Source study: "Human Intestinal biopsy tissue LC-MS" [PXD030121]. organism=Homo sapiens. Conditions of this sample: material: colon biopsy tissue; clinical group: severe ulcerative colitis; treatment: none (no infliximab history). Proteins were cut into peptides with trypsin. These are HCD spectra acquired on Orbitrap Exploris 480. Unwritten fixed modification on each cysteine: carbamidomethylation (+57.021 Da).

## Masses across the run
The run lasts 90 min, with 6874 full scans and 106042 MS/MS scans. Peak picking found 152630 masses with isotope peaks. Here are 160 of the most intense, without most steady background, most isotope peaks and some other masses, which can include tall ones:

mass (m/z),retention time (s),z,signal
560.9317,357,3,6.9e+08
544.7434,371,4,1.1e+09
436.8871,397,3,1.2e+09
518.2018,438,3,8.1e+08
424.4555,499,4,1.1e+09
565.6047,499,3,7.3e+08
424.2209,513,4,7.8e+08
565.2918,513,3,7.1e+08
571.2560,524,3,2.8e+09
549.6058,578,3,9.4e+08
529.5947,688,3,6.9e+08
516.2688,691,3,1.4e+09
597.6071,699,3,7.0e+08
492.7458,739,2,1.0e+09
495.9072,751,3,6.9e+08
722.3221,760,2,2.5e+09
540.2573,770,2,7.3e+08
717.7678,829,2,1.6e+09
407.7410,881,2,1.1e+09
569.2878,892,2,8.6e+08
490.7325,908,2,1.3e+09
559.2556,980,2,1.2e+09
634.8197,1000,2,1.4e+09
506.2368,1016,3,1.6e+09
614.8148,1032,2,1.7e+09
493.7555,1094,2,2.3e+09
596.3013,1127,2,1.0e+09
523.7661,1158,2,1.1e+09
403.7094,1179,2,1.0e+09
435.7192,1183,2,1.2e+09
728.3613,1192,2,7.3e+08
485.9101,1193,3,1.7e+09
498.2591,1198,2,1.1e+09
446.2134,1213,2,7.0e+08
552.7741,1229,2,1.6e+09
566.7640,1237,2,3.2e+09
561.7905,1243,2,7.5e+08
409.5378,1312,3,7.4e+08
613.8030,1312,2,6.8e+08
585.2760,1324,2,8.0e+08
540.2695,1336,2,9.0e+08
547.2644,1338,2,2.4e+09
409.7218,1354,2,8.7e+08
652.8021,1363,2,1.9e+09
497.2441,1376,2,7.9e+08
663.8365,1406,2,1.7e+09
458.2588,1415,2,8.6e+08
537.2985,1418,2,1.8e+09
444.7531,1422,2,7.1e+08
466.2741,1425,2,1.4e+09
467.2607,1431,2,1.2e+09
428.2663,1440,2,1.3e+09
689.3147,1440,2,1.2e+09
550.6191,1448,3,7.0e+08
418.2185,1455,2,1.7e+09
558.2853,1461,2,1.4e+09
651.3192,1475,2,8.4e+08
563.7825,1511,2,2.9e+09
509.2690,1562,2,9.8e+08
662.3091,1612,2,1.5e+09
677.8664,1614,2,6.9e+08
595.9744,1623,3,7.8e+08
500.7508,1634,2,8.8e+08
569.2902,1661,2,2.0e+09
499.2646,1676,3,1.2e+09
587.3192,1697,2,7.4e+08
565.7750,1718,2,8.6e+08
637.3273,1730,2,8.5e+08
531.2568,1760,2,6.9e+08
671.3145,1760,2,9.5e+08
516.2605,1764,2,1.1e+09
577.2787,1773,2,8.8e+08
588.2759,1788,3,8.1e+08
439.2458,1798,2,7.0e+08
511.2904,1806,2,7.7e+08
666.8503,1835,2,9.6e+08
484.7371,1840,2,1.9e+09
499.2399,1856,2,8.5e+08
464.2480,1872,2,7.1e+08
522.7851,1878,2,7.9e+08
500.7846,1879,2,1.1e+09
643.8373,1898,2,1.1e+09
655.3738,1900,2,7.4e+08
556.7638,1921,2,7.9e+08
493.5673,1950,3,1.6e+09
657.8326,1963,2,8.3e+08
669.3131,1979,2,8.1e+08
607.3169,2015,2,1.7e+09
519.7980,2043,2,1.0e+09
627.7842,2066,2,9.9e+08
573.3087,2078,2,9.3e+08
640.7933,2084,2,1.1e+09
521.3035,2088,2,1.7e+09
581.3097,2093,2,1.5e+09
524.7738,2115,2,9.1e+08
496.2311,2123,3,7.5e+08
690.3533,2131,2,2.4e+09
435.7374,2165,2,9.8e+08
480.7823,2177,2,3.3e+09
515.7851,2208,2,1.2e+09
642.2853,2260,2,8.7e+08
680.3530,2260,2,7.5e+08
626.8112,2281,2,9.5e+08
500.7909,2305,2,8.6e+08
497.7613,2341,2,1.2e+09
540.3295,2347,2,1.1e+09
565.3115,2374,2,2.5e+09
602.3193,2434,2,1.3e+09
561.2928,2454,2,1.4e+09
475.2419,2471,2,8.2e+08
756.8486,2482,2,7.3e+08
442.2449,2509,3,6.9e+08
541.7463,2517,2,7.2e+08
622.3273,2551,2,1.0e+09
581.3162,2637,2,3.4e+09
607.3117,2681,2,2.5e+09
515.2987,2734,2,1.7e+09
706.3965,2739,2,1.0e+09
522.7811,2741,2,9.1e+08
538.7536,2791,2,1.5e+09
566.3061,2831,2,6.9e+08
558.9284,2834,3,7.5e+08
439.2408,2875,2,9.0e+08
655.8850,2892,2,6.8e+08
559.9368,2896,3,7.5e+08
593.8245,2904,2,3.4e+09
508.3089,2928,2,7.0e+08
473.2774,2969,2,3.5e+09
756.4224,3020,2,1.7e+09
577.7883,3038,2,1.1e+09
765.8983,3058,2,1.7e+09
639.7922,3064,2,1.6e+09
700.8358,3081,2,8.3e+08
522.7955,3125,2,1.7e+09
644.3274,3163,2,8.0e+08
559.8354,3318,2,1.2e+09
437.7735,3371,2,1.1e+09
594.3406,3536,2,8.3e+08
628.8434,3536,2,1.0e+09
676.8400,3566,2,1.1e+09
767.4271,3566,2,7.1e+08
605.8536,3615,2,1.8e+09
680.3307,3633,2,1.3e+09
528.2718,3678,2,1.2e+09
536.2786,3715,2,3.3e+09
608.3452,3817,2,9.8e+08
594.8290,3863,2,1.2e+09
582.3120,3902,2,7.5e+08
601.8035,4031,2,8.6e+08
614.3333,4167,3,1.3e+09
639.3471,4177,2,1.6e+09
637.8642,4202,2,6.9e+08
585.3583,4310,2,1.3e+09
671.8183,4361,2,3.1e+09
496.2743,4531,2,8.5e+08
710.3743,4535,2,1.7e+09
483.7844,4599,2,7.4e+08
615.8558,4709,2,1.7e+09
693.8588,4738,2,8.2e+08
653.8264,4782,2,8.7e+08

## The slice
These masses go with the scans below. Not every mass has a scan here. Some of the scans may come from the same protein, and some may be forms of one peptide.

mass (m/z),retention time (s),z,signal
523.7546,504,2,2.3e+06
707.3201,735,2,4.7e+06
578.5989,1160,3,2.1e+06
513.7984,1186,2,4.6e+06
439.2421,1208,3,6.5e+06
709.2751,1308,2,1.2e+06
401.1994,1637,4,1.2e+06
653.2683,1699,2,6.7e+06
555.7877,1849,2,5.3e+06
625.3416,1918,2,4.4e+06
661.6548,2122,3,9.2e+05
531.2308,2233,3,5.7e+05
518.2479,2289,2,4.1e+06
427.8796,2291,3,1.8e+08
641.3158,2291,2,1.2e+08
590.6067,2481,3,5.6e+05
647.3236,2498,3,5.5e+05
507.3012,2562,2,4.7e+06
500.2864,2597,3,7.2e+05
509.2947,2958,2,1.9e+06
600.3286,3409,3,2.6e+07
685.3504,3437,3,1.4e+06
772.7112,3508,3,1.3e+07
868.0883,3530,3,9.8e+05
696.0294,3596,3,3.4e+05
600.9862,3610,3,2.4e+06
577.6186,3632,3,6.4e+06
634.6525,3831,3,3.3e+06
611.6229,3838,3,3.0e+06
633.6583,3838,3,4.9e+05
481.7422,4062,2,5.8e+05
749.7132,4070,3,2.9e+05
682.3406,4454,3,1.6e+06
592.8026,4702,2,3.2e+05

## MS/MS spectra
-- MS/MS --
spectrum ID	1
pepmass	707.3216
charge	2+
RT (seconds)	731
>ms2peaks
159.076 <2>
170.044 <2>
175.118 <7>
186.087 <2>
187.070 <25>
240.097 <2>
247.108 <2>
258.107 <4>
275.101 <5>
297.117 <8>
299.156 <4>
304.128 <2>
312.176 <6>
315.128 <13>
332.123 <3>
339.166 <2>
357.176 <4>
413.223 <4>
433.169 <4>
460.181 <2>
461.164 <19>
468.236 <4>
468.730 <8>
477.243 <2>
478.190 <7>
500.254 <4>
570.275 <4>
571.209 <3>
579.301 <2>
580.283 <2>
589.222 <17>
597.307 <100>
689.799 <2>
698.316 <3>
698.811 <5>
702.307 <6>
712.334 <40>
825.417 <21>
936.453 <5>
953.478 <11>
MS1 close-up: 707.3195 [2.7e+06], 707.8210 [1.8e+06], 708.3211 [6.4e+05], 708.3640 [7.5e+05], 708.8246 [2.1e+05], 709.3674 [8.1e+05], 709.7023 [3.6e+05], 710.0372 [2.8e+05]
Interpreted peaks:
175.118  y1 +R
312.176  y2 +H
413.223  y3 +T
500.254  y4 +S
597.307  y5 +P
712.334  y6 +D
825.417  y7 +I
953.478  y8 +Q
477.243  y8²⁺
570.275  y10²⁺ +GE
275.101  b2 +[Glu->pyro-Glu]-EY
332.123  b3 +G
461.164  b4 +E
589.222  b5 +Q
702.307  b6 +I
579.301  y5-H2O
580.283  y5-NH3
936.453  y8-NH3
468.236  y8-H2O²⁺
468.730  y8-NH3²⁺
571.209  b5-H2O
247.108  a2
304.128  a3
433.169  a4
698.316  prec-H2O²⁺
698.811  prec-NH3²⁺
159.076  int GE-CO
187.070  int GE
240.097  int EQ-H2O
258.107  int EQ
297.117  int GEQ-H2O
315.128  int GEQ
357.176  int QID
478.190  int YGEQ
Match: [Glu->pyro-Glu]-EYGEQIDPSTHR, probability 0.75; or something else, probability 0.25
From: Protein canopy homolog 2 (CNPY2, Q9Y2B0), if the peptide is right

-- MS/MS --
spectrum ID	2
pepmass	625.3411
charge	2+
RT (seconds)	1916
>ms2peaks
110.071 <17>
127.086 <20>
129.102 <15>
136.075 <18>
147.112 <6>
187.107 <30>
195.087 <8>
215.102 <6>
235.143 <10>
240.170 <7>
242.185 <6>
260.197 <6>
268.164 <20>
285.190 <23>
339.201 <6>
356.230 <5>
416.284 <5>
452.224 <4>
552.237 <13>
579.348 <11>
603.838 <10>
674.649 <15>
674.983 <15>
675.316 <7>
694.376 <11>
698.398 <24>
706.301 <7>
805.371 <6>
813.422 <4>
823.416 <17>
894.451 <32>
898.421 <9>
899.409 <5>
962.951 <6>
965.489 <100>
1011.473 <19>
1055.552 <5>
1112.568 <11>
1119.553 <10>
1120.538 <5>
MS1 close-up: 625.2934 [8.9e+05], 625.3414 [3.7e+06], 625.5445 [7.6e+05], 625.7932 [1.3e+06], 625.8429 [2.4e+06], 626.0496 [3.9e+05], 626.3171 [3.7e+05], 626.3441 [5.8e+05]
Interpreted peaks:
147.112  y1 +K
260.197  y2 +I
894.451  y7
242.185  b2 +KL
356.230  b3 +N
129.102  y1-H2O
339.201  b3-NH3
136.075  immonium Y
Match: KLNNEYEVIK, probability 0.70; or something else, probability 0.30
From: Thyroid receptor-interacting protein 11 (TRIP11, Q15643), if the peptide is right

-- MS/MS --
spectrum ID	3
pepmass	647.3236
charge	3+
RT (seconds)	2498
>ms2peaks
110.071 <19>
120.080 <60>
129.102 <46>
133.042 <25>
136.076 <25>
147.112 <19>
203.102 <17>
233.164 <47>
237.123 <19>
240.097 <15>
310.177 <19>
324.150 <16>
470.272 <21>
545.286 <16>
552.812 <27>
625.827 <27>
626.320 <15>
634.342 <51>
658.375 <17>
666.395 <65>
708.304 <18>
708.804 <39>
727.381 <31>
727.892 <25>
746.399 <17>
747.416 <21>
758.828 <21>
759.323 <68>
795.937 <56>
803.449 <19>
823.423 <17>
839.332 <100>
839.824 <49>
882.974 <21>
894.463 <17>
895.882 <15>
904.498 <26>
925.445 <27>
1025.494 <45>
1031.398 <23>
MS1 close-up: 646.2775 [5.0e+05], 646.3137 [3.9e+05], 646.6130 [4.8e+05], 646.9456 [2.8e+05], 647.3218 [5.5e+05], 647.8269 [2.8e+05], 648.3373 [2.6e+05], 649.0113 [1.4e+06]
Interpreted peaks:
470.272  y4
666.395  y6 +PV
803.449  y7 +H
904.498  y8 +T
552.812  y10²⁺ +TV
634.342  y11²⁺ +Y
727.381  y12²⁺ +W
625.827  y11-NH3²⁺
203.102  a2
110.071  immonium H
136.076  immonium Y
Match: ETQQWYTVTHPVPTPR, probability 0.90
From: Semaphorin-4B (SEMA4B, Q9NPR2)

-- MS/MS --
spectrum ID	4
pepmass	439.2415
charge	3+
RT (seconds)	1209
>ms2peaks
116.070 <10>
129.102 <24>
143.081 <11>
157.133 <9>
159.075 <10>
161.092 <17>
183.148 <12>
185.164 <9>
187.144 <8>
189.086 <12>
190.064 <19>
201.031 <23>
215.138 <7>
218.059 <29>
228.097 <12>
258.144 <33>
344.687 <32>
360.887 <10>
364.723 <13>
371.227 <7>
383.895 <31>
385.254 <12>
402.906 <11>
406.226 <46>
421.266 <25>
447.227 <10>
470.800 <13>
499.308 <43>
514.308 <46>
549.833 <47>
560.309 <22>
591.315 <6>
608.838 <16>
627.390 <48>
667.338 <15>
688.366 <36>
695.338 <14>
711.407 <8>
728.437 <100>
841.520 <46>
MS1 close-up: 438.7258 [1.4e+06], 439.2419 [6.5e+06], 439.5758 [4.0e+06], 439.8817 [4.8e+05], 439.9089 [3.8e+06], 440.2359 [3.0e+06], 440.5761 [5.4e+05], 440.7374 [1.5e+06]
Interpreted peaks:
514.308  y4
627.390  y5 +L
728.437  y6 +T
364.723  y6²⁺
841.520  y7 +I
421.266  y7²⁺
470.800  y8²⁺ +V
499.308  y9²⁺ +G
549.833  y10²⁺ +T
218.059  b2 +GC
129.102  y1-H2O
711.407  y6-NH3
190.064  a2
159.075  int TG
187.144  int IT-CO
215.138  int IT
258.144  int TGV
371.227  int TGVI
Match: GCTGVITLNRPK, probability 0.99
From: 3-hydroxyisobutyryl-CoA hydrolase, mitochondrial (HIBCH, Q6NVY1)

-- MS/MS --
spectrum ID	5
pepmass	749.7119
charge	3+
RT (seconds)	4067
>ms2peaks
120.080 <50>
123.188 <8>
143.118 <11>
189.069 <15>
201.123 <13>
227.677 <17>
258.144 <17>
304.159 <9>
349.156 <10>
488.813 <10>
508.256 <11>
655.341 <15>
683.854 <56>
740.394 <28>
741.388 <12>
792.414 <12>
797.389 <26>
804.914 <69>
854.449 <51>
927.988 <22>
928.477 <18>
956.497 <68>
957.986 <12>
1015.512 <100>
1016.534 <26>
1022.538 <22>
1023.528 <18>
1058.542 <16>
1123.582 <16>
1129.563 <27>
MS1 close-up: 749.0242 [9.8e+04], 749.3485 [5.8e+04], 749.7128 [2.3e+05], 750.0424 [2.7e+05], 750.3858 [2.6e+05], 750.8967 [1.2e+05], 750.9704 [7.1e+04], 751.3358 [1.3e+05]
Interpreted peaks:
797.389  y7
1022.538  y9 +PK
1123.582  y10 +T
655.341  y12²⁺ +SV
683.854  y13²⁺ +G
740.394  y14²⁺ +I
804.914  y15²⁺ +E
854.449  y16²⁺ +V
927.988  y17²⁺ +F
956.497  y18²⁺ +G
1058.542  y20²⁺ +GF
189.069  b2 +MG
201.123  int VT
258.144  int IGS
120.080  immonium F
Match: MGFGFVEIGSVTPKPQEGNPR, probability 0.99
From: Dihydroorotate dehydrogenase (quinone), mitochondrial (DHODH, Q02127)

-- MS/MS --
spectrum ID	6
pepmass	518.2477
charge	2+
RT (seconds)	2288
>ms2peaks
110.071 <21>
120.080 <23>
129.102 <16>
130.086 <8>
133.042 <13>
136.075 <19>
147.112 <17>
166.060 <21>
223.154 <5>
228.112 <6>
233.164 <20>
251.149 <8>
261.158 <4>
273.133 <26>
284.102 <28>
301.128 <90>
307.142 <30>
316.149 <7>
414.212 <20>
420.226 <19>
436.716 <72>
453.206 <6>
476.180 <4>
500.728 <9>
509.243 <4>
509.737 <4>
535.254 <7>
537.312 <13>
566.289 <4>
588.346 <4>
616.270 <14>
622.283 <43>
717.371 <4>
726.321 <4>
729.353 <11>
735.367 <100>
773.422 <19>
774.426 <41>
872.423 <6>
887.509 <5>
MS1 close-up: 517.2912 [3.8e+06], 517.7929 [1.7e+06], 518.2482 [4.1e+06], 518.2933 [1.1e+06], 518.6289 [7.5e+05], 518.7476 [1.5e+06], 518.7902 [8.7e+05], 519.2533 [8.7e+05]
Interpreted peaks:
147.112  y1 +K
307.142  y2 +C
420.226  y3 +L
535.254  y4 +D
622.283  y5 +S
735.367  y6 +L
872.423  y7 +H
436.716  y7²⁺
301.128  b2 +YH
414.212  b3 +L
616.270  b5 +SD
729.353  b6 +L
129.102  y1-H2O
130.086  y1-NH3
273.133  a2
509.243  prec-H2O²⁺
509.737  prec-NH3²⁺
223.154  int HL-CO
251.149  int HL
316.149  int LSD
453.206  int HLSD
476.180  int SDLC
110.071  immonium H
133.042  immonium C(cam)
136.075  immonium Y
Match: YHLSDLCK, probability 0.99
From: Immunoglobulin J chain (JCHAIN, P01591)

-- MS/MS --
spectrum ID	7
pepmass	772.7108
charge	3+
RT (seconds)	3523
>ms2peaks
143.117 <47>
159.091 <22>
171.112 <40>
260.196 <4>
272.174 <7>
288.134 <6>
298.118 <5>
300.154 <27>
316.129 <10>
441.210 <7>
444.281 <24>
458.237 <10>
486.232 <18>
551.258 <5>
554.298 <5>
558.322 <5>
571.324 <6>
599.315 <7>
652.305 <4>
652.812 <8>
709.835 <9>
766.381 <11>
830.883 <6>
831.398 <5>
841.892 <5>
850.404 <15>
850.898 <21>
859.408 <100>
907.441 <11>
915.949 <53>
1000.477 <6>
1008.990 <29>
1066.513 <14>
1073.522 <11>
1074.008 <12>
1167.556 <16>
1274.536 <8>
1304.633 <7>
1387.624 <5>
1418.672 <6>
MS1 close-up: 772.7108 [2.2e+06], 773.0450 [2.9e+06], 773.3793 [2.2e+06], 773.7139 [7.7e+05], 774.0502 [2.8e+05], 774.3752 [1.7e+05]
Interpreted peaks:
260.196  y2 +LK
444.281  y4 +PS
558.322  y5 +N
1167.556  y11
652.812  y12²⁺ +H
1418.672  y13 +N
709.835  y13²⁺
766.381  y14²⁺ +I
859.408  y16²⁺ +GE
915.949  y17²⁺ +I
1008.990  y18²⁺ +W
171.112  b2 +GL
300.154  b3 +E
486.232  b4 +W
599.315  b5 +I
850.404  y16-H2O²⁺
850.898  y16-NH3²⁺
907.441  y17-NH3²⁺
1000.477  y18-NH3²⁺
143.117  a2
458.237  a4
571.324  a5
288.134  int EW-CO
298.118  int EW-H2O
316.129  int EW
159.091  immonium W
Match: GLEWIGEINHSGSTNYNPSLK, probability 0.99
From: Immunoglobulin heavy variable 4-34 (IGHV4-34, P06331)

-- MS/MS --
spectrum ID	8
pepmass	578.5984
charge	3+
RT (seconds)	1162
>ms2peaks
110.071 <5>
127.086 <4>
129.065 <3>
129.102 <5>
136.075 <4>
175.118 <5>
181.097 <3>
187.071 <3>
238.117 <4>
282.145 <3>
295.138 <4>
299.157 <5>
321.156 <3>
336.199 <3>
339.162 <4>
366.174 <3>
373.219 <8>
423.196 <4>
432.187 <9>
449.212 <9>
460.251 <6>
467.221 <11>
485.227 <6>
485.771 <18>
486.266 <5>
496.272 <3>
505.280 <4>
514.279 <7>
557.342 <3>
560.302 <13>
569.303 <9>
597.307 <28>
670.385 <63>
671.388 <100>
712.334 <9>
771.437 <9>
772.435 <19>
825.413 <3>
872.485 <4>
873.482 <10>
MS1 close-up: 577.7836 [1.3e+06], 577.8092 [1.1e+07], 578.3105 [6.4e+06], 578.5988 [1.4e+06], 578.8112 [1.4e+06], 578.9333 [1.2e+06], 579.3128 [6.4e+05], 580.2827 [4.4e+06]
Interpreted peaks:
175.118  y1 +R
597.307  y5
299.157  y5²⁺
712.334  y6 +D
825.413  y7 +I
432.187  b3 +MK[Carbamyl]E
110.071  immonium H
136.075  immonium Y
Match: MK[Carbamyl]EYGEQIDPSTHR, probability 0.25; or [Carbamyl]-MKEYGEQIDPSTHR, probability 0.10; or something else, probability 0.65
Localization is not certain.
From: Protein canopy homolog 2 (CNPY2, Q9Y2B0), if the peptide is right

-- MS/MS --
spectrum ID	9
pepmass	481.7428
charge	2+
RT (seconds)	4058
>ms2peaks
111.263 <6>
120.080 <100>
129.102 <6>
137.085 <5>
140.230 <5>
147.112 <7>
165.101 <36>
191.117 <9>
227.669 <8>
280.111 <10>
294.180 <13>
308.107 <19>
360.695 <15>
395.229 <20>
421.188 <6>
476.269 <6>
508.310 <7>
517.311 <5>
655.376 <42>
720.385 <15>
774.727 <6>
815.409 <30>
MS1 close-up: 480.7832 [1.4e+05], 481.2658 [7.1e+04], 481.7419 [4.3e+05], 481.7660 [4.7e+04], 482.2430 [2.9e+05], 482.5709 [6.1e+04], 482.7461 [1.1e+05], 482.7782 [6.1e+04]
Interpreted peaks:
147.112  y1 +K
294.180  y2 +F
395.229  y3 +T
508.310  y4 +I
655.376  y5 +F
815.409  y6 +C
308.107  b2 +FC
129.102  y1-H2O
280.111  a2
421.188  int CFI
120.080  immonium F
Match: FCFITFK, probability 0.99
From: Heterogeneous nuclear ribonucleoprotein D0 (HNRNPD, Q14103)

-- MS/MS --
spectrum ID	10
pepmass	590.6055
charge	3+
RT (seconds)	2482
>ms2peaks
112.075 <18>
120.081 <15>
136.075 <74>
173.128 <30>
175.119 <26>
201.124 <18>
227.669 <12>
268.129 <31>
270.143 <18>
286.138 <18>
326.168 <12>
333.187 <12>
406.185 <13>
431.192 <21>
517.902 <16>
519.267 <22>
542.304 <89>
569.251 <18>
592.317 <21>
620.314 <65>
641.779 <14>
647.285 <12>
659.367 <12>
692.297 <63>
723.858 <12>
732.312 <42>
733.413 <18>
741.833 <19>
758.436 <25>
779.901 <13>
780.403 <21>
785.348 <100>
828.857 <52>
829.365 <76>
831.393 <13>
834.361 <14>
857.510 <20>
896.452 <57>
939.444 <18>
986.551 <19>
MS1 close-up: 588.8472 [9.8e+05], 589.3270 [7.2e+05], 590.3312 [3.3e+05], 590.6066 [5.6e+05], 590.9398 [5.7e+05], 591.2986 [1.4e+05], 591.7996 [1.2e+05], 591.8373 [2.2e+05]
Interpreted peaks:
175.119  y1 +R
406.185  y3 +CA
569.251  y4 +Y
732.312  y5 +Y
831.393  y6 +V
641.779  y11²⁺
692.297  y12²⁺ +T
741.833  y13²⁺ +V
785.348  y14²⁺ +S
828.857  y15²⁺ +S
201.124  b2 +LS
939.444  b10
270.143  b3-H2O
173.128  a2
136.075  immonium Y
829.365  y15²⁺ 13C
Match: LSSVTAADTAVYYCAR + a sodium ion in place of a proton (+21.982 Da) (site open), probability 0.90
From: Immunoglobulin heavy variable 4-34 (IGHV4-34, P06331) (or a close relative)

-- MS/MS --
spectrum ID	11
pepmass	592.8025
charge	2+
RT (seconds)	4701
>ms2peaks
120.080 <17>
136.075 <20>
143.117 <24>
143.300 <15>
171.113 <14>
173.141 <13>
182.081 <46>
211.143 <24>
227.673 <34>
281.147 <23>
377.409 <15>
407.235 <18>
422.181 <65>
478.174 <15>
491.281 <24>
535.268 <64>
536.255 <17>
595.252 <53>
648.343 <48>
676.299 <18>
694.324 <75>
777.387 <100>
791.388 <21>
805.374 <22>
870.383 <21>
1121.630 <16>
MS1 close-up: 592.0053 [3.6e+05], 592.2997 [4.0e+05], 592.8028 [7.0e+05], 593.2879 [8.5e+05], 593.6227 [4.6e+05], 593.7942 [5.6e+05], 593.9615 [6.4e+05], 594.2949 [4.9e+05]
Interpreted peaks:
182.081  y1 +Y
281.147  y2 +V
491.281  y4 +PL
595.252  b5
694.324  b6 +V
791.388  b7 +P
478.174  b4-H2O
136.075  immonium Y
Match: CYTAVVPLVY, probability 0.99
From: Immunoglobulin J chain (JCHAIN, P01591)

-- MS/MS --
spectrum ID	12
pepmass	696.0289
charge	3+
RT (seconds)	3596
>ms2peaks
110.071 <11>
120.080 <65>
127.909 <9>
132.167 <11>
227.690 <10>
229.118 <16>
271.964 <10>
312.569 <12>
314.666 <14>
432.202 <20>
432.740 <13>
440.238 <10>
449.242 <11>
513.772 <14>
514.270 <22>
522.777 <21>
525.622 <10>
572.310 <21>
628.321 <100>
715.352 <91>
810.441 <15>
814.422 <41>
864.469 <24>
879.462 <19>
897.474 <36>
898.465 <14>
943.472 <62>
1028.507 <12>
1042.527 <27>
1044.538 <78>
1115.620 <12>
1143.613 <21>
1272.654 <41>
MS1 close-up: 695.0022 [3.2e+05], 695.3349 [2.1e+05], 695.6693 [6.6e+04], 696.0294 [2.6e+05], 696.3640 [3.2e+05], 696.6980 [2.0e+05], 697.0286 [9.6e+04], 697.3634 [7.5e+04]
Interpreted peaks:
432.202  y3 +CPR
628.321  y5 +PV
314.666  y5²⁺
715.352  y6 +S
814.422  y7 +V
943.472  y8 +E
1042.527  y9 +V
810.441  b7
897.474  b8 +S
449.242  b8²⁺
1044.538  b9 +F
522.777  b9²⁺
1143.613  b10 +V
572.310  b10²⁺
1272.654  b11 +E
879.462  b8-H2O
440.238  b8-H2O²⁺
513.772  b9-H2O²⁺
1115.620  a10
229.118  int VE
120.080  immonium F
Match: RPLSIQDSFVEVSPVCPR, probability 0.90
From: Semaphorin-4B (SEMA4B, Q9NPR2)

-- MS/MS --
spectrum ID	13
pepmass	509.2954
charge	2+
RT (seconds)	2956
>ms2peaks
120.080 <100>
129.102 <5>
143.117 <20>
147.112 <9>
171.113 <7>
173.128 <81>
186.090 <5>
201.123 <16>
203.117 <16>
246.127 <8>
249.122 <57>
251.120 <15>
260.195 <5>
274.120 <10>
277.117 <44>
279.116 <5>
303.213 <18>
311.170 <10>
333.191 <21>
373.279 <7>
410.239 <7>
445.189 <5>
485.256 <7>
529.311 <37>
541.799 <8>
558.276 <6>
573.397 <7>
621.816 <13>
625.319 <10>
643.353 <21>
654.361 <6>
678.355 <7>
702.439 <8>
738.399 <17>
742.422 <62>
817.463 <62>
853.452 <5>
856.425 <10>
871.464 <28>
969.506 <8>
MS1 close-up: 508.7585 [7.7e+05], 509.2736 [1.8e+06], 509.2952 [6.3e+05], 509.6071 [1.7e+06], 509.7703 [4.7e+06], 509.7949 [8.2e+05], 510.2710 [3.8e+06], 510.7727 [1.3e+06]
Interpreted peaks:
147.112  y1 +K
260.195  y2 +L
373.279  y3 +L
573.397  y5 +SI
702.439  y6 +E
817.463  y7 +D
201.123  b2 +SL
445.189  b4 +DE
871.464  b8
129.102  y1-H2O
853.452  b8-H2O
173.128  a2
Match: SLDESILLK, probability 0.99
From: Hexokinase-2 (HK2, P52789)

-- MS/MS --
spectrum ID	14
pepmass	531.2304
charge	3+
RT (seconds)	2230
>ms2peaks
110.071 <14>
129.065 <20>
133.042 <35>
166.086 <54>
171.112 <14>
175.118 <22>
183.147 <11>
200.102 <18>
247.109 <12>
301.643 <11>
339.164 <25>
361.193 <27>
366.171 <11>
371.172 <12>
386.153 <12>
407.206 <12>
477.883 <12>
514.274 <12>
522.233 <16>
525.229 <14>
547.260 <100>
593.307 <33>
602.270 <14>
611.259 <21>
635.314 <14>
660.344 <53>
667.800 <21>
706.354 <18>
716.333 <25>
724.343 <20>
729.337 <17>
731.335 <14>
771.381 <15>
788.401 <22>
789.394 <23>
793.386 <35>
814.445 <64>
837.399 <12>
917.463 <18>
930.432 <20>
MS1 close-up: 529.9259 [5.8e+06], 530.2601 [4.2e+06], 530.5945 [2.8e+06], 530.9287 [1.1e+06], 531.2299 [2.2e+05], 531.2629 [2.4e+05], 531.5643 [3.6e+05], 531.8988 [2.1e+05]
Interpreted peaks:
175.118  y1 +R
407.206  y3 +MT
522.233  y4 +D
635.314  y5 +L
706.354  y6 +A
793.386  y7 +S
930.432  y8 +H
611.259  y10²⁺ +CM
667.800  y11²⁺ +L
716.333  y12²⁺ +P
477.883  y12³⁺
371.172  b3 +CPL
133.042  a1
525.229  prec-H2O³⁺
110.071  immonium H
Match: CPLCMHSALDMTR, probability 0.99
From: RING finger and CHY zinc finger domain-containing protein 1 (RCHY1, Q96PM5)

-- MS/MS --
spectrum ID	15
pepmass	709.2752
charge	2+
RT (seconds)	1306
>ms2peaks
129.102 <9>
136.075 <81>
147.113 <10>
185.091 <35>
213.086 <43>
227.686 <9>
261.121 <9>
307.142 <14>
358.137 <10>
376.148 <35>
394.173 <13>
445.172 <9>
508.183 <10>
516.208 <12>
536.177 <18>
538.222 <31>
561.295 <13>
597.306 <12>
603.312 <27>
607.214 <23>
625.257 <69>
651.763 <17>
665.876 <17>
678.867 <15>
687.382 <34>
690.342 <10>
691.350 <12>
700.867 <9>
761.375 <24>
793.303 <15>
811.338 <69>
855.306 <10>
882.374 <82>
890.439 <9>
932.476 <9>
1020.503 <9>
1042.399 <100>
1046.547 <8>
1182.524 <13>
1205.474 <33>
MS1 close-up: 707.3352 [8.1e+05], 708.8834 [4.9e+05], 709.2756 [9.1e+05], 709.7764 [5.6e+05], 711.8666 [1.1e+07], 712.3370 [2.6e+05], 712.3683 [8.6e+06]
Interpreted peaks:
147.113  y1 +K
307.142  y2 +C
394.173  y3 +S
538.222  y5 +GS
625.257  y6 +S
811.338  y7 +W
882.374  y8 +A
1042.399  y9 +C
1205.474  y10 +Y
651.763  y11²⁺ +P
213.086  b2 +DP
376.148  b3 +Y
536.177  b4 +C
607.214  b5 +A
793.303  b6 +W
129.102  y1-H2O
358.137  b3-H2O
185.091  a2
508.183  a4
261.121  int PY
136.075  immonium Y
Match: DPYCAWSGSSCK, probability 0.99
From: Semaphorin-4B (SEMA4B, Q9NPR2)

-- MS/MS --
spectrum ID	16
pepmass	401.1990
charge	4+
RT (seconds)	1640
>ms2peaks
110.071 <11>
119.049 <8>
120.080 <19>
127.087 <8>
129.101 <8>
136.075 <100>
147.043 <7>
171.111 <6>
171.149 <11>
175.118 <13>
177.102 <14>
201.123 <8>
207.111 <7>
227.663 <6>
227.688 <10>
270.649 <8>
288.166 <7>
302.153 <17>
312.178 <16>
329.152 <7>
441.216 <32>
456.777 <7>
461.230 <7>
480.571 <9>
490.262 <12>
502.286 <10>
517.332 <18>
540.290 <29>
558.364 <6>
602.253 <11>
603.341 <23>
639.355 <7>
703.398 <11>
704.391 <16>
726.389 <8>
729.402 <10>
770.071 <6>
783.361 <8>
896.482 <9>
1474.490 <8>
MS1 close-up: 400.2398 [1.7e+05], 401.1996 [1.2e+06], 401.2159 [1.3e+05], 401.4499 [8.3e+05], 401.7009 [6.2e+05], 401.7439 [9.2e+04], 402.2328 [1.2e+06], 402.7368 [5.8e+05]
Interpreted peaks:
175.118  y1 +R
312.178  y2 +H
441.216  y3 +E
540.290  y4 +V
270.649  y4²⁺
639.355  y5 +V
726.389  y6 +S
896.482  y8 +GL
461.230  y12³⁺
171.111  int GL
201.123  int LS
110.071  immonium H
120.080  immonium F
136.075  immonium Y
Match: YGFNSHGLSVVEHR, probability 0.99
From: Dihydroorotate dehydrogenase (quinone), mitochondrial (DHODH, Q02127)

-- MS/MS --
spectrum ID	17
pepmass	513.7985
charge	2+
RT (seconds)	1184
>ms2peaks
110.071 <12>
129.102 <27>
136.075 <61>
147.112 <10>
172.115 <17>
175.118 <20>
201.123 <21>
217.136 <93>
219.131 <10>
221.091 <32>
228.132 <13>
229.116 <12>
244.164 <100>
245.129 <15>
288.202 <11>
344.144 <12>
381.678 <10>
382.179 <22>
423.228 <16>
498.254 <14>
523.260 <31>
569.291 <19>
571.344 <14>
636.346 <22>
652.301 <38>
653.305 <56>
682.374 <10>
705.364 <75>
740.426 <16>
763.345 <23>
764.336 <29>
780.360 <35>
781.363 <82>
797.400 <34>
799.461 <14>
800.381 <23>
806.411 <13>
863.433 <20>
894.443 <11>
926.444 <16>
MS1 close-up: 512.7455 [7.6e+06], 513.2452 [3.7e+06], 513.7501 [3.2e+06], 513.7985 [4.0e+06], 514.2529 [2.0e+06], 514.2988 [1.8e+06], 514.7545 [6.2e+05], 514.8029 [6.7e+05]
Interpreted peaks:
147.112  y1 +K
244.164  y2 +P
571.344  y5 +VID
799.461  y7 +GK[Carbamyl]
228.132  b2 +LN
129.102  y1-H2O
Match: LNGK[Carbamyl]VIDPK, probability 0.40; or something else, probability 0.60
From: Heterogeneous nuclear ribonucleoprotein D0 (HNRNPD, Q14103), if the peptide is right

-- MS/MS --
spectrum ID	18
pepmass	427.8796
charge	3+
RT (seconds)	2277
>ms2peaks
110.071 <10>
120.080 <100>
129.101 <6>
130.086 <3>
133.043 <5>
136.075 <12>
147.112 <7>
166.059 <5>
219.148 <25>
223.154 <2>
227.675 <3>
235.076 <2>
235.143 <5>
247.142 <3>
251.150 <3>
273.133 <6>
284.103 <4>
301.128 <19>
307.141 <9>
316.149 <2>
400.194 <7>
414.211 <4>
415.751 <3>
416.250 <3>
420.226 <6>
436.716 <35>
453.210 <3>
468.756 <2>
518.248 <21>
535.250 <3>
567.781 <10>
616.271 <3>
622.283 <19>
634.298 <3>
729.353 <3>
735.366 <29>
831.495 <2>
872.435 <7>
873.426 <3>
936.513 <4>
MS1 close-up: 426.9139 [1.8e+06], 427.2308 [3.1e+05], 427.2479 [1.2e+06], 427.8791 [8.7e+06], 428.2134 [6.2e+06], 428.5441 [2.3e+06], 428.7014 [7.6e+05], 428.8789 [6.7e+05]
Compared with scan 6, the neutral mass is about 246.14 Da heavier. Shared peaks include that scan's y1, y2, y3, y4, y5, y6 and y7²⁺.
Interpreted peaks:
147.112  y1 +K
307.141  y2 +C
420.226  y3 +L
535.250  y4 +D
622.283  y5 +S
735.366  y6 +L
436.716  y7²⁺ +H
518.248  y8²⁺ +Y
567.781  y9²⁺ +V
247.142  b2 +FV
129.101  y1-H2O
130.086  y1-NH3
219.148  a2
223.154  int HL-CO
251.150  int HL
273.133  int YH-CO
301.128  int YH
316.149  int LSD
400.194  int VYH
414.211  int YHL
453.210  int HLSD
110.071  immonium H
120.080  immonium F
133.043  immonium C(cam)
136.075  immonium Y
Match: FVYHLSDLCK, probability 0.99
From: Immunoglobulin J chain (JCHAIN, P01591)

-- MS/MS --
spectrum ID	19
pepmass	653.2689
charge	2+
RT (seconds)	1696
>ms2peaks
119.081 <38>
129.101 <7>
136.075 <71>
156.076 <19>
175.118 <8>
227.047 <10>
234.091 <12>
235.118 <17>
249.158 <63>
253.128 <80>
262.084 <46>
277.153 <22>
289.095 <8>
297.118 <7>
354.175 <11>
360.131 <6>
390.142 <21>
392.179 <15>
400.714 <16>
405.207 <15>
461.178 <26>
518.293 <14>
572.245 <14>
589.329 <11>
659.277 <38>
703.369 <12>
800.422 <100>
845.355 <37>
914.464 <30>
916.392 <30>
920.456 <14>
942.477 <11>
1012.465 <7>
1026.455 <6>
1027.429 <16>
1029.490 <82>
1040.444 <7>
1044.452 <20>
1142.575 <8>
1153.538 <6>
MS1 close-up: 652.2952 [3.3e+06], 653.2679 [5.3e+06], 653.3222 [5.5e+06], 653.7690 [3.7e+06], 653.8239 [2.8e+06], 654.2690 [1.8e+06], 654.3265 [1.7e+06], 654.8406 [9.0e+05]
Interpreted peaks:
156.076  y1 +H
253.128  y2 +P
354.175  y3 +T
572.245  y5 +SM
659.277  y6 +S
845.355  y7 +W
916.392  y8 +A
1044.452  y9 +Q
262.084  b2 +TC
390.142  b3 +Q
461.178  b4 +A
235.118  y2-H2O
1027.429  y9-NH3
234.091  a2
360.131  int CQA
Match: TCQAWSSMTPH, probability 0.99
From: Apolipoprotein(a) (LPA, P08519) (or a close relative)

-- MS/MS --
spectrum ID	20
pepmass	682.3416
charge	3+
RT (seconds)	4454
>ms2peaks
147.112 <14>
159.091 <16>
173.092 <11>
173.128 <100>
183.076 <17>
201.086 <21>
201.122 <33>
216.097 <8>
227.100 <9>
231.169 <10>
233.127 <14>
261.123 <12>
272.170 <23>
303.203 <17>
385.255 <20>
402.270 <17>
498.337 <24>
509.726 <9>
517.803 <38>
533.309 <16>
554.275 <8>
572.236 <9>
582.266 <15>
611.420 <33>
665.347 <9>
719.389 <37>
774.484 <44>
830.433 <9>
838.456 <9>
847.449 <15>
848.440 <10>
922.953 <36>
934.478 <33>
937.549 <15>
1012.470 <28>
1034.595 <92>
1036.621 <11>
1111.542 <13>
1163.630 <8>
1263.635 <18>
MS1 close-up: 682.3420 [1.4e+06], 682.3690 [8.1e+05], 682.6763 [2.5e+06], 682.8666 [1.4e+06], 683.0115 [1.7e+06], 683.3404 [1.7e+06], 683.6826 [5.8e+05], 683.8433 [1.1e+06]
Interpreted peaks:
147.112  y1 +K
303.203  y3 +GV
402.270  y4 +V
533.309  y5 +M
719.389  y6 +W
847.449  y7 +Q
934.478  y8 +S
1263.635  y11 +TEV
922.953  y16²⁺
201.122  b2 +SL
1012.470  b9
1111.542  b10 +V
173.128  a2
216.097  int SQ
159.091  immonium W
Match: SLMVDHVTEVSQWMVGVK, probability 0.99
From: Steroid receptor RNA activator 1 (SRA1, Q9HD15)
Probably mixed in: EAEPYYLLLPR [z=2] - b2 201.086, y2 272.170, y3 385.255, y4 498.337, y5 611.420, y6 774.484, y7 937.549, y8 1034.595

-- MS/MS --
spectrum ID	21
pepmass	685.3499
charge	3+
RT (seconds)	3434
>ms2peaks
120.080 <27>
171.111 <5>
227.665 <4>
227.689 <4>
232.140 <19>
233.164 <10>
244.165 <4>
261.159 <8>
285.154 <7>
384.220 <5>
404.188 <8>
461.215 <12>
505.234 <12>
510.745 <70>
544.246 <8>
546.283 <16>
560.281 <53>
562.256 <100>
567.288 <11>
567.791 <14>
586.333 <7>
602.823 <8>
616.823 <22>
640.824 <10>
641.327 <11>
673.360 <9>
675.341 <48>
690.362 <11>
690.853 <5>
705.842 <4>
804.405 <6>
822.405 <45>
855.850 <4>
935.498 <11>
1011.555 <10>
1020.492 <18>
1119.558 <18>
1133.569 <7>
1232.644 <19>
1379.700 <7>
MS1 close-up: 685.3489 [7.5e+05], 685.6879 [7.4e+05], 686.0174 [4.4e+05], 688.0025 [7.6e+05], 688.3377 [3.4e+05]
Interpreted peaks:
232.140  y2 +GR
404.188  y4 +GD
505.234  y5 +T
562.256  y6 +G
675.341  y7 +L
822.405  y8 +F
935.498  y9 +L
1020.492  b9
510.745  b9²⁺
1119.558  b10 +V
560.281  b10²⁺
1232.644  b11 +L
616.823  b11²⁺
1379.700  b12 +F
690.362  b12²⁺
544.246  y6-H2O
804.405  y8-H2O
171.111  int GL
233.164  int LF-CO
261.159  int LF
120.080  immonium F
Match: VPGLHHTYDVLFLGTGDGR, probability 0.90
From: Semaphorin-4B (SEMA4B, Q9NPR2)

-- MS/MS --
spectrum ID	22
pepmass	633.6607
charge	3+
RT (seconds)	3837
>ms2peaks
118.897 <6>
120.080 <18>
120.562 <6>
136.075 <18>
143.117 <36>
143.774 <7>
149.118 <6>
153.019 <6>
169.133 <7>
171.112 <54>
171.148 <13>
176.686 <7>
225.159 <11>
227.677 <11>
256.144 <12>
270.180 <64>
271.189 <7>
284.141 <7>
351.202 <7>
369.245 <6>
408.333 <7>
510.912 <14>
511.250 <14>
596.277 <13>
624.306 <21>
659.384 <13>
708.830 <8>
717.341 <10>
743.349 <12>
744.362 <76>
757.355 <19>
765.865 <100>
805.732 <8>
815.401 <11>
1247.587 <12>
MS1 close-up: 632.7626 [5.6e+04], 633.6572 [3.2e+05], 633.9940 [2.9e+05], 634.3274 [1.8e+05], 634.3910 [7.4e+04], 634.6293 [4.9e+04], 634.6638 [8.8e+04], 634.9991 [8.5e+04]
Interpreted peaks:
659.384  y5
1247.587  y10
624.306  y10²⁺
717.341  y11²⁺ +W
765.865  y12²⁺ +P
815.401  y13²⁺ +V
171.112  b2 +AV
270.180  b3 +V
369.245  b4 +V
708.830  y11-NH3²⁺
757.355  y12-NH3²⁺
143.117  a2
120.080  immonium F
Match: AVVVPWGSCHFLEK[Carbamyl]AR, probability 0.35; or something else, probability 0.65
From: Signal peptide peptidase-like 2A (SPPL2A, Q8TCT8), if the peptide is right

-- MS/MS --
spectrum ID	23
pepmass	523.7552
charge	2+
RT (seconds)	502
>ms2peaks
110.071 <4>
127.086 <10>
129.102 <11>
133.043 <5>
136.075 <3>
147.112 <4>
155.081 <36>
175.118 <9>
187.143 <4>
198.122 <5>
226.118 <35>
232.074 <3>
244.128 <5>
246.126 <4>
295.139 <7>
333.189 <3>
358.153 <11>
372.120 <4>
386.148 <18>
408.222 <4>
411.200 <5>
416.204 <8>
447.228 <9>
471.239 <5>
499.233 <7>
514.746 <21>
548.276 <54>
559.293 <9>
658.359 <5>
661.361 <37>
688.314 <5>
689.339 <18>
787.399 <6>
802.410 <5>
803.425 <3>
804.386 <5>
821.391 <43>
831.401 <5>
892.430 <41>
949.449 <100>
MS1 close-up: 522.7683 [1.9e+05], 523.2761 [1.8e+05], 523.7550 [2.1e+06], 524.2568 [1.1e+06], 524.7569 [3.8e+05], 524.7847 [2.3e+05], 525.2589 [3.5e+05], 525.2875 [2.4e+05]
Interpreted peaks:
175.118  y1 +R
333.189  y3 +SA
447.228  y4 +N
548.276  y5 +T
661.361  y6 +I
821.391  y7 +C
411.200  y7²⁺
892.430  y8 +A
949.449  y9 +G
155.081  b2 +PG
226.118  b3 +A
386.148  b4 +C
499.233  b5 +I
127.086  a2
198.122  a3
358.153  a4
471.239  a5
514.746  prec-H2O²⁺
232.074  int AC
133.043  immonium C(cam)
Match: PGACITNSAR, probability 0.99
From: Semaphorin-4B (SEMA4B, Q9NPR2)

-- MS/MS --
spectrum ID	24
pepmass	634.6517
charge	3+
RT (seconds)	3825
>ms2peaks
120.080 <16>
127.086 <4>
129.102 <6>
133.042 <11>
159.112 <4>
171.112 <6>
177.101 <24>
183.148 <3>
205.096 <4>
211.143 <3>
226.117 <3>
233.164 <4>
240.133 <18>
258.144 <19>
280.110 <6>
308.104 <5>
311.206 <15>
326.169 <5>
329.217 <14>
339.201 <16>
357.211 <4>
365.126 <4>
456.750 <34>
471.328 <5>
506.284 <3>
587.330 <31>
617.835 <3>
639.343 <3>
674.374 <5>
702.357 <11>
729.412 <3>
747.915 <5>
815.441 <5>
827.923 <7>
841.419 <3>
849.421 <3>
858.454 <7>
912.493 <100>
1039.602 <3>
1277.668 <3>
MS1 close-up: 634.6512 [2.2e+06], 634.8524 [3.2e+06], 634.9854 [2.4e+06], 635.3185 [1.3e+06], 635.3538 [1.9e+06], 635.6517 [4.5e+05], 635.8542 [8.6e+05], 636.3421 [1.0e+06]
Interpreted peaks:
471.328  y4
729.412  y6 +EE
858.454  y7 +E
1277.668  y10 +TFK[Carbamyl]
639.343  y10²⁺
849.421  y13²⁺ +CFI
205.096  b2 +GF
365.126  b3 +C
129.102  y1-H2O
841.419  y7-NH3
177.101  a2
120.080  immonium F
133.042  immonium C(cam)
Match: GFCFITFK[Carbamyl]EEEPVKK, probability 0.30; or something else, probability 0.70
From: Heterogeneous nuclear ribonucleoprotein D0 (HNRNPD, Q14103), if the peptide is right

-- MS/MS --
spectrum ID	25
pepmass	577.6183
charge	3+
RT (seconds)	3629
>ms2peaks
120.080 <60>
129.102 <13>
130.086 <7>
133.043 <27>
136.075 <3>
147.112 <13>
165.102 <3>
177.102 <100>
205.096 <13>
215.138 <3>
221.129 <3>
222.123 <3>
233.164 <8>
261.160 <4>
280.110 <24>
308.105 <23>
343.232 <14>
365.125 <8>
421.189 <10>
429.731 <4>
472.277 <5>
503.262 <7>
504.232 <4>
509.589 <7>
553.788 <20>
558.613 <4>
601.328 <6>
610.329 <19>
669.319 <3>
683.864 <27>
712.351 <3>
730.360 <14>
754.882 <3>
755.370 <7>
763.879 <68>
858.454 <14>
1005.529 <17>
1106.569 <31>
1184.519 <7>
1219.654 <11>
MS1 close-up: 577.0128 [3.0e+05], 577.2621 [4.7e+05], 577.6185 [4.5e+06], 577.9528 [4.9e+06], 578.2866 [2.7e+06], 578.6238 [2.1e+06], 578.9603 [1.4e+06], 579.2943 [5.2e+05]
Interpreted peaks:
147.112  y1 +K
343.232  y3 +PV
472.277  y4 +E
730.360  y6 +EE
858.454  y7 +K
429.731  y7²⁺
1005.529  y8 +F
503.262  y8²⁺
1106.569  y9 +T
553.788  y9²⁺
1219.654  y10 +I
610.329  y10²⁺
683.864  y11²⁺ +F
763.879  y12²⁺ +C
509.589  y12³⁺
558.613  y13³⁺ +F
205.096  b2 +GF
365.125  b3 +C
129.102  y1-H2O
130.086  y1-NH3
712.351  y6-H2O
755.370  y12-NH3²⁺
177.102  a2
215.138  int IT
233.164  int FI-CO
261.160  int FI
280.110  int FC-CO
308.105  int FC
421.189  int CFI
120.080  immonium F
133.043  immonium C(cam)
Match: GFCFITFKEEEPVK, probability 0.99
From: Heterogeneous nuclear ribonucleoprotein D0 (HNRNPD, Q14103)

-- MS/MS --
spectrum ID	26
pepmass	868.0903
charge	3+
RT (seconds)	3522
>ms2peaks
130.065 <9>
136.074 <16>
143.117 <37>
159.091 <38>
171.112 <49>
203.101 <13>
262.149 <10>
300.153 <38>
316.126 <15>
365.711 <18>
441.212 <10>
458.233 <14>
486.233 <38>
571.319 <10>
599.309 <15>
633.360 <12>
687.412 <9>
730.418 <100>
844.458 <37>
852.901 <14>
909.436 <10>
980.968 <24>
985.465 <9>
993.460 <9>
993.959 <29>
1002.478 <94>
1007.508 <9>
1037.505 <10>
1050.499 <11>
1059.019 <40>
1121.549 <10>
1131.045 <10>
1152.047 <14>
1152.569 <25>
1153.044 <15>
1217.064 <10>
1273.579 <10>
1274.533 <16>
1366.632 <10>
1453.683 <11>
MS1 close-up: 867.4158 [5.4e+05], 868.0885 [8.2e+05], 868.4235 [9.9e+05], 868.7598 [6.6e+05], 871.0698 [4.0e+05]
Relative to scan 7, this peptide measures about 286.14 Da heavier. Shared peaks include that scan's b2, b3, b4 and b5. Moved by the same mass, divided by the ion's charge: scan 7's y4 to 730.418 (y6 here), y5 to 844.458 (y7 here), y11 to 1453.683 (y13 here), y13²⁺ to 852.901 (y15²⁺ here), y14²⁺ to 909.436 (y16²⁺ here).
Interpreted peaks:
262.149  y2 +SR
633.360  y5 +SLK[Carbamyl]
730.418  y6 +P
365.711  y6²⁺
844.458  y7 +N
1007.508  y8 +Y
1121.549  y9 +N
1453.683  y13
852.901  y15²⁺ +NH
909.436  y16²⁺ +I
1002.478  y18²⁺ +GE
1059.019  y19²⁺ +I
1152.047  y20²⁺ +W
171.112  b2 +GL
300.153  b3 +E
486.233  b4 +W
599.309  b5 +I
985.465  b18²⁺
993.460  y18-H2O²⁺
993.959  y18-NH3²⁺
1050.499  y19-NH3²⁺
143.117  a2
458.233  a4
571.319  a5
316.126  int EW
136.074  immonium Y
159.091  immonium W
Match: GLEWIGEINHSGSTNYNPSLK[Carbamyl]SR, probability 0.80; or something else, probability 0.20
From: Immunoglobulin heavy variable 4-34 (IGHV4-34, P06331), if the peptide is right

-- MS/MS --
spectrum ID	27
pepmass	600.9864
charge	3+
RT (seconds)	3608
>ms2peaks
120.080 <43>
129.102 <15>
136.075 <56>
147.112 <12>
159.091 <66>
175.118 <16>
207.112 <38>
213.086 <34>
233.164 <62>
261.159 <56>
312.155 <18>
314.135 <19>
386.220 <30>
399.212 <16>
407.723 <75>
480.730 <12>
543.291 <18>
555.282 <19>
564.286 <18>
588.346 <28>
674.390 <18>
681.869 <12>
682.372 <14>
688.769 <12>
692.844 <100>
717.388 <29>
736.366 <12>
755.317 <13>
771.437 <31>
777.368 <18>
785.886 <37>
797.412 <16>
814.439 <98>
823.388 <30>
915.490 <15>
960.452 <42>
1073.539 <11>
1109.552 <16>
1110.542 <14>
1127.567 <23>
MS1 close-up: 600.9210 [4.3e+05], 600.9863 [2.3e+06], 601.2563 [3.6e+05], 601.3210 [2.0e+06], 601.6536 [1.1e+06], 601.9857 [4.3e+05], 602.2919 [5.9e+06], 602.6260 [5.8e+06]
Interpreted peaks:
175.118  y1 +R
588.346  y4 +EK[Carbamyl]I
717.388  y5 +E
814.439  y6 +P
407.723  y6²⁺
915.490  y7 +T
1127.567  y9 +PD
564.286  y9²⁺
261.159  b2 +IF
674.390  b7
771.437  b8 +P
797.412  y6-NH3
399.212  y6-NH3²⁺
1109.552  y9-H2O
1110.542  y9-NH3
555.282  y9-H2O²⁺
233.164  a2
213.086  int PD
314.135  int PDT
120.080  immonium F
Match: IFVGGLSPDTPEEK[Carbamyl]IR, probability 0.90
From: Heterogeneous nuclear ribonucleoprotein D0 (HNRNPD, Q14103)

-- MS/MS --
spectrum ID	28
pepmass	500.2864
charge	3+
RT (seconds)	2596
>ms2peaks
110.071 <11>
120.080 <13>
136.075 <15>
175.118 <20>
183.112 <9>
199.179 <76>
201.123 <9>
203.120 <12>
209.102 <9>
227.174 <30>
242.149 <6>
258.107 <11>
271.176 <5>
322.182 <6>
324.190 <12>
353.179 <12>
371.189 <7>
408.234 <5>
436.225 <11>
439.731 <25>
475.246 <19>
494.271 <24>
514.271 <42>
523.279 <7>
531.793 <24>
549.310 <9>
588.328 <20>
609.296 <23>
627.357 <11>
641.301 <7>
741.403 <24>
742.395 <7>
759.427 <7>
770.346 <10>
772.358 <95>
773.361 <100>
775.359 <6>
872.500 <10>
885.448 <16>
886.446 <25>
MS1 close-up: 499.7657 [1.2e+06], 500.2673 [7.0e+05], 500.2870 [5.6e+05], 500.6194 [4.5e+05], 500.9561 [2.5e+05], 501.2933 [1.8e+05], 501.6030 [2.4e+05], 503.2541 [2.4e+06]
Interpreted peaks:
175.118  y1 +R
514.271  y4 +PQN
627.357  y5 +L
741.403  y6 +N
439.731  y7²⁺ +H
475.246  y8²⁺ +A
531.793  y9²⁺ +L
588.328  y10²⁺ +L
324.190  b3 +[Glu->pyro-Glu]-EVL
872.500  b8
523.279  y9-NH3²⁺
183.112  a2
436.225  int LAHN
110.071  immonium H
Match: [Glu->pyro-Glu]-EVLLLAHNLPQNR, probability 0.75; or something else, probability 0.25
From: Cell adhesion molecule CEACAM6 (CEACAM6, P40199), if the peptide is right

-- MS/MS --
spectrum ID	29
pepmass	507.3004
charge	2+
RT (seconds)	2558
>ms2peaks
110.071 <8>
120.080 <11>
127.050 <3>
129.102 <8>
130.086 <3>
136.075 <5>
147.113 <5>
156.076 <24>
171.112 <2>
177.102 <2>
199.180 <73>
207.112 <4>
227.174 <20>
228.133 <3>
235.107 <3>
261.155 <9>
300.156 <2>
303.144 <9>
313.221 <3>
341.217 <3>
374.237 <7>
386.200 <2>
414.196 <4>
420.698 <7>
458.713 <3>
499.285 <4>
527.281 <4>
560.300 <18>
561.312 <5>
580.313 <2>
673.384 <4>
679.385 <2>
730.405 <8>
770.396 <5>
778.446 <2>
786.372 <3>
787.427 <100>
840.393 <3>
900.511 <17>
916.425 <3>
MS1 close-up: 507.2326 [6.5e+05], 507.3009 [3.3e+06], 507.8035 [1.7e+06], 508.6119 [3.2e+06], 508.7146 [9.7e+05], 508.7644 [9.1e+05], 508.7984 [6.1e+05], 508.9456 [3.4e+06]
Interpreted peaks:
147.113  y1 +K
261.155  y2 +N
374.237  y3 +L
560.300  y5 +GE
673.384  y6 +I
730.405  y7 +G
787.427  y8 +G
900.511  y9 +L
227.174  b2 +LL
341.217  b4 +GG
129.102  y1-H2O
130.086  y1-NH3
770.396  y8-NH3
199.180  a2
313.221  a4
171.112  int LG
228.133  int LN
300.156  int IGE
414.196  int GELN
Match: LLGGIGELNK, probability 0.99
From: V-type proton ATPase subunit F (ATP6V1F, Q16864)

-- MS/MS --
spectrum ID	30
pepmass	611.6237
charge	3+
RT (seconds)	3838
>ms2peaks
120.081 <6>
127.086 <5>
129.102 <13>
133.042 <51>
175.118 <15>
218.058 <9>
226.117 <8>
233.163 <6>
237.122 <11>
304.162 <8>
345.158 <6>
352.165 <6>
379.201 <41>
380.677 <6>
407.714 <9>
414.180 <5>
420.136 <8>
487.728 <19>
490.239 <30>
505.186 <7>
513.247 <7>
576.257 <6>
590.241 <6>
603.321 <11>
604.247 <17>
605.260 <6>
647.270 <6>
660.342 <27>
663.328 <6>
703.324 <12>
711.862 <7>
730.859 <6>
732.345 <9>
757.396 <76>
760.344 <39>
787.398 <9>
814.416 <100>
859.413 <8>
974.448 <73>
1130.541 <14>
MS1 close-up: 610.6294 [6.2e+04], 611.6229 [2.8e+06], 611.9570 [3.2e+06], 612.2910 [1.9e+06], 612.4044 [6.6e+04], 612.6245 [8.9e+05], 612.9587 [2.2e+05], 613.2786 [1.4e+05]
Interpreted peaks:
175.118  y1 +R
304.162  y2 +E
490.239  y3 +W
603.321  y4 +L
660.342  y5 +G
757.396  y6 +P
379.201  y6²⁺
814.416  y7 +G
407.714  y7²⁺
974.448  y8 +C
487.728  y8²⁺
1130.541  y10 +GV
345.158  b3 +LAC
505.186  b4 +C
703.324  b6 +VV
760.344  b7 +G
859.413  b8 +V
732.345  a7
218.058  int CG
414.180  int VCGP
420.136  int CCV
133.042  immonium C(cam)
Match: LACCVVGVCGPGLWER, probability 0.99
From: Extracellular superoxide dismutase [Cu-Zn] (SOD3, P08294)

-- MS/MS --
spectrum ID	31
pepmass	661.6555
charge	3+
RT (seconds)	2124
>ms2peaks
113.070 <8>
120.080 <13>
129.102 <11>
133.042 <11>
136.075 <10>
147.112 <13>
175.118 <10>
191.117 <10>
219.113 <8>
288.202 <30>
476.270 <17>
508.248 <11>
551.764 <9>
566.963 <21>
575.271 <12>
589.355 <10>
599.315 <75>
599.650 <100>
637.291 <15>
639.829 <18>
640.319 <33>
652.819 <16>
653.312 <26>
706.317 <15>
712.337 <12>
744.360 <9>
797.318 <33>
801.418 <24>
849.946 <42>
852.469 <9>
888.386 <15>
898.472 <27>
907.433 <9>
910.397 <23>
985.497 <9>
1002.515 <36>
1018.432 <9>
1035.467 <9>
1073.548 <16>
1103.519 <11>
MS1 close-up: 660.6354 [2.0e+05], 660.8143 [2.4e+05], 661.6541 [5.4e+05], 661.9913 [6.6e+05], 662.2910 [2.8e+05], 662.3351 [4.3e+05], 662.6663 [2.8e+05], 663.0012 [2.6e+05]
Interpreted peaks:
147.112  y1 +K
476.270  y4 +SLE
589.355  y5 +L
1002.515  y9
1073.548  y10 +A
508.248  b4
637.291  b5 +E
797.318  b6 +C
910.397  b7 +L
129.102  y1-H2O
985.497  y9-NH3
133.042  immonium C(cam)
Match: HQLEECLAGNNQLSLEK, probability 0.99
From: Thyroid receptor-interacting protein 11 (TRIP11, Q15643)

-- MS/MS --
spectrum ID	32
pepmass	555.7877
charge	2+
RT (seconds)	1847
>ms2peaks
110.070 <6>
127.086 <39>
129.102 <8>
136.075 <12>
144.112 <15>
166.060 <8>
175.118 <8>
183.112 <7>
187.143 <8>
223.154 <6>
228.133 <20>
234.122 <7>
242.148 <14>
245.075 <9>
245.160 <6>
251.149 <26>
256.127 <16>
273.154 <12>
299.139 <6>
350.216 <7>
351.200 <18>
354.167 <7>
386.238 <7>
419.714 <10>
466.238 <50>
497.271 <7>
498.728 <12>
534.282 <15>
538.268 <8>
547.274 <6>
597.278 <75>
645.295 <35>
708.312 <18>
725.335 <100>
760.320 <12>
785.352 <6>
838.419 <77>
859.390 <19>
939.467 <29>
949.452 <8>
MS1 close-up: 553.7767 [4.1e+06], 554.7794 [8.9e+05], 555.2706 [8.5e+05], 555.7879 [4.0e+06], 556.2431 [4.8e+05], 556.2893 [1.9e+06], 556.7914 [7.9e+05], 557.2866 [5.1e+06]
Interpreted peaks:
175.118  y1 +R
466.238  y4 +GSF
597.278  y5 +M
299.139  y5²⁺
725.335  y6 +Q
838.419  y7 +I
419.714  y7²⁺
939.467  y8 +T
273.154  b2 +K[Carbamyl]T
386.238  b3 +I
708.312  y6-NH3
354.167  y6-H2O²⁺
256.127  b2-NH3
497.271  b4-NH3
144.112  a1
245.160  a2
547.274  prec-NH3²⁺
242.148  int IQ
Match: K[Carbamyl]TIQMGSFR, probability 0.85; or something else, probability 0.15
From: Protein canopy homolog 2 (CNPY2, Q9Y2B0)

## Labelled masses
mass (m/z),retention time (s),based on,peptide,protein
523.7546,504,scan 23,PGACITNSAR,SEMA4B
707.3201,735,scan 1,[Glu->pyro-Glu]-EYGEQIDPSTHR (uncertain),"CNPY2, if the peptide is right"
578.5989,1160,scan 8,MK[Carbamyl]EYGEQIDPSTHR (only a guess),"CNPY2, if the peptide is right"
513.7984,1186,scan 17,LNGK[Carbamyl]VIDPK (only a guess),"HNRNPD, if the peptide is right"
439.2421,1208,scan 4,GCTGVITLNRPK,HIBCH
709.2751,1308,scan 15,DPYCAWSGSSCK,SEMA4B
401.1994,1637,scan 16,YGFNSHGLSVVEHR,DHODH
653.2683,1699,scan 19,TCQAWSSMTPH,LPA (or a close relative)
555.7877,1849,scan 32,K[Carbamyl]TIQMGSFR,CNPY2
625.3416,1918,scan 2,KLNNEYEVIK (uncertain),"TRIP11, if the peptide is right"
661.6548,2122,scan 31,HQLEECLAGNNQLSLEK,TRIP11
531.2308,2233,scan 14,CPLCMHSALDMTR,RCHY1
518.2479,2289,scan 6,YHLSDLCK,JCHAIN
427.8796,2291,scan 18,FVYHLSDLCK,JCHAIN
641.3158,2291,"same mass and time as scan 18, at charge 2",FVYHLSDLCK,JCHAIN
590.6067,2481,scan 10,LSSVTAADTAVYYCAR with a sodium ion in place of a proton (+21.982 Da); the site is not settled,IGHV4-34 (or a close relative)
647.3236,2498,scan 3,ETQQWYTVTHPVPTPR,SEMA4B
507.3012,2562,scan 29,LLGGIGELNK,ATP6V1F
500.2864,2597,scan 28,[Glu->pyro-Glu]-EVLLLAHNLPQNR (uncertain),"CEACAM6, if the peptide is right"
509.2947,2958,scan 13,SLDESILLK,HK2
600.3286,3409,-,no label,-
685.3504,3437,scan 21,VPGLHHTYDVLFLGTGDGR,SEMA4B
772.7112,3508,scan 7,GLEWIGEINHSGSTNYNPSLK,IGHV4-34
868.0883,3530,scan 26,GLEWIGEINHSGSTNYNPSLK[Carbamyl]SR (uncertain),"IGHV4-34, if the peptide is right"
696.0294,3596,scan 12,RPLSIQDSFVEVSPVCPR,SEMA4B
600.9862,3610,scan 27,IFVGGLSPDTPEEK[Carbamyl]IR,HNRNPD
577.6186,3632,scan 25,GFCFITFKEEEPVK,HNRNPD
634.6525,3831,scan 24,GFCFITFK[Carbamyl]EEEPVKK (only a guess),"HNRNPD, if the peptide is right"
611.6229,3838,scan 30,LACCVVGVCGPGLWER,SOD3
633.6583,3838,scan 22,AVVVPWGSCHFLEK[Carbamyl]AR (only a guess),"SPPL2A, if the peptide is right"
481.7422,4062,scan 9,FCFITFK,HNRNPD
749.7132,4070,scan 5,MGFGFVEIGSVTPKPQEGNPR,DHODH
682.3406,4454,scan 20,SLMVDHVTEVSQWMVGVK,SRA1
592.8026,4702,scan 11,CYTAVVPLVY,JCHAIN

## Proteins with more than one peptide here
- Scans 3, 12, 15, 21 and 23: 5 peptides of Semaphorin-4B (SEMA4B, Q9NPR2). These scans cover residues 380-405, 454-472, 540-551 and 806-823 of its 837 residues.
- Scans 5 and 16: 2 peptides of Dihydroorotate dehydrogenase (quinone), mitochondrial (DHODH, Q02127). These scans cover residues 110-130 and 146-159 of its 395 residues.
- Scans 6, 11 and 18: 3 peptides of Immunoglobulin J chain (JCHAIN, P01591). These scans cover residues 83-92 and 131-140 of its 159 residues.
- Scans 7 and 10: 2 peptides of Immunoglobulin heavy variable 4-34 (IGHV4-34, P06331). These scans cover residues 70-90 and 108-123 of its 123 residues. 1 of the peptides could also come from a close relative. Scan 26 may belong here too.
- Scans 9, 25 and 27: 3 peptides of Heterogeneous nuclear ribonucleoprotein D0 (HNRNPD, Q14103). These scans cover residues 184-199 and 224-237 of its 355 residues. Scans 17 and 24 may belong here too.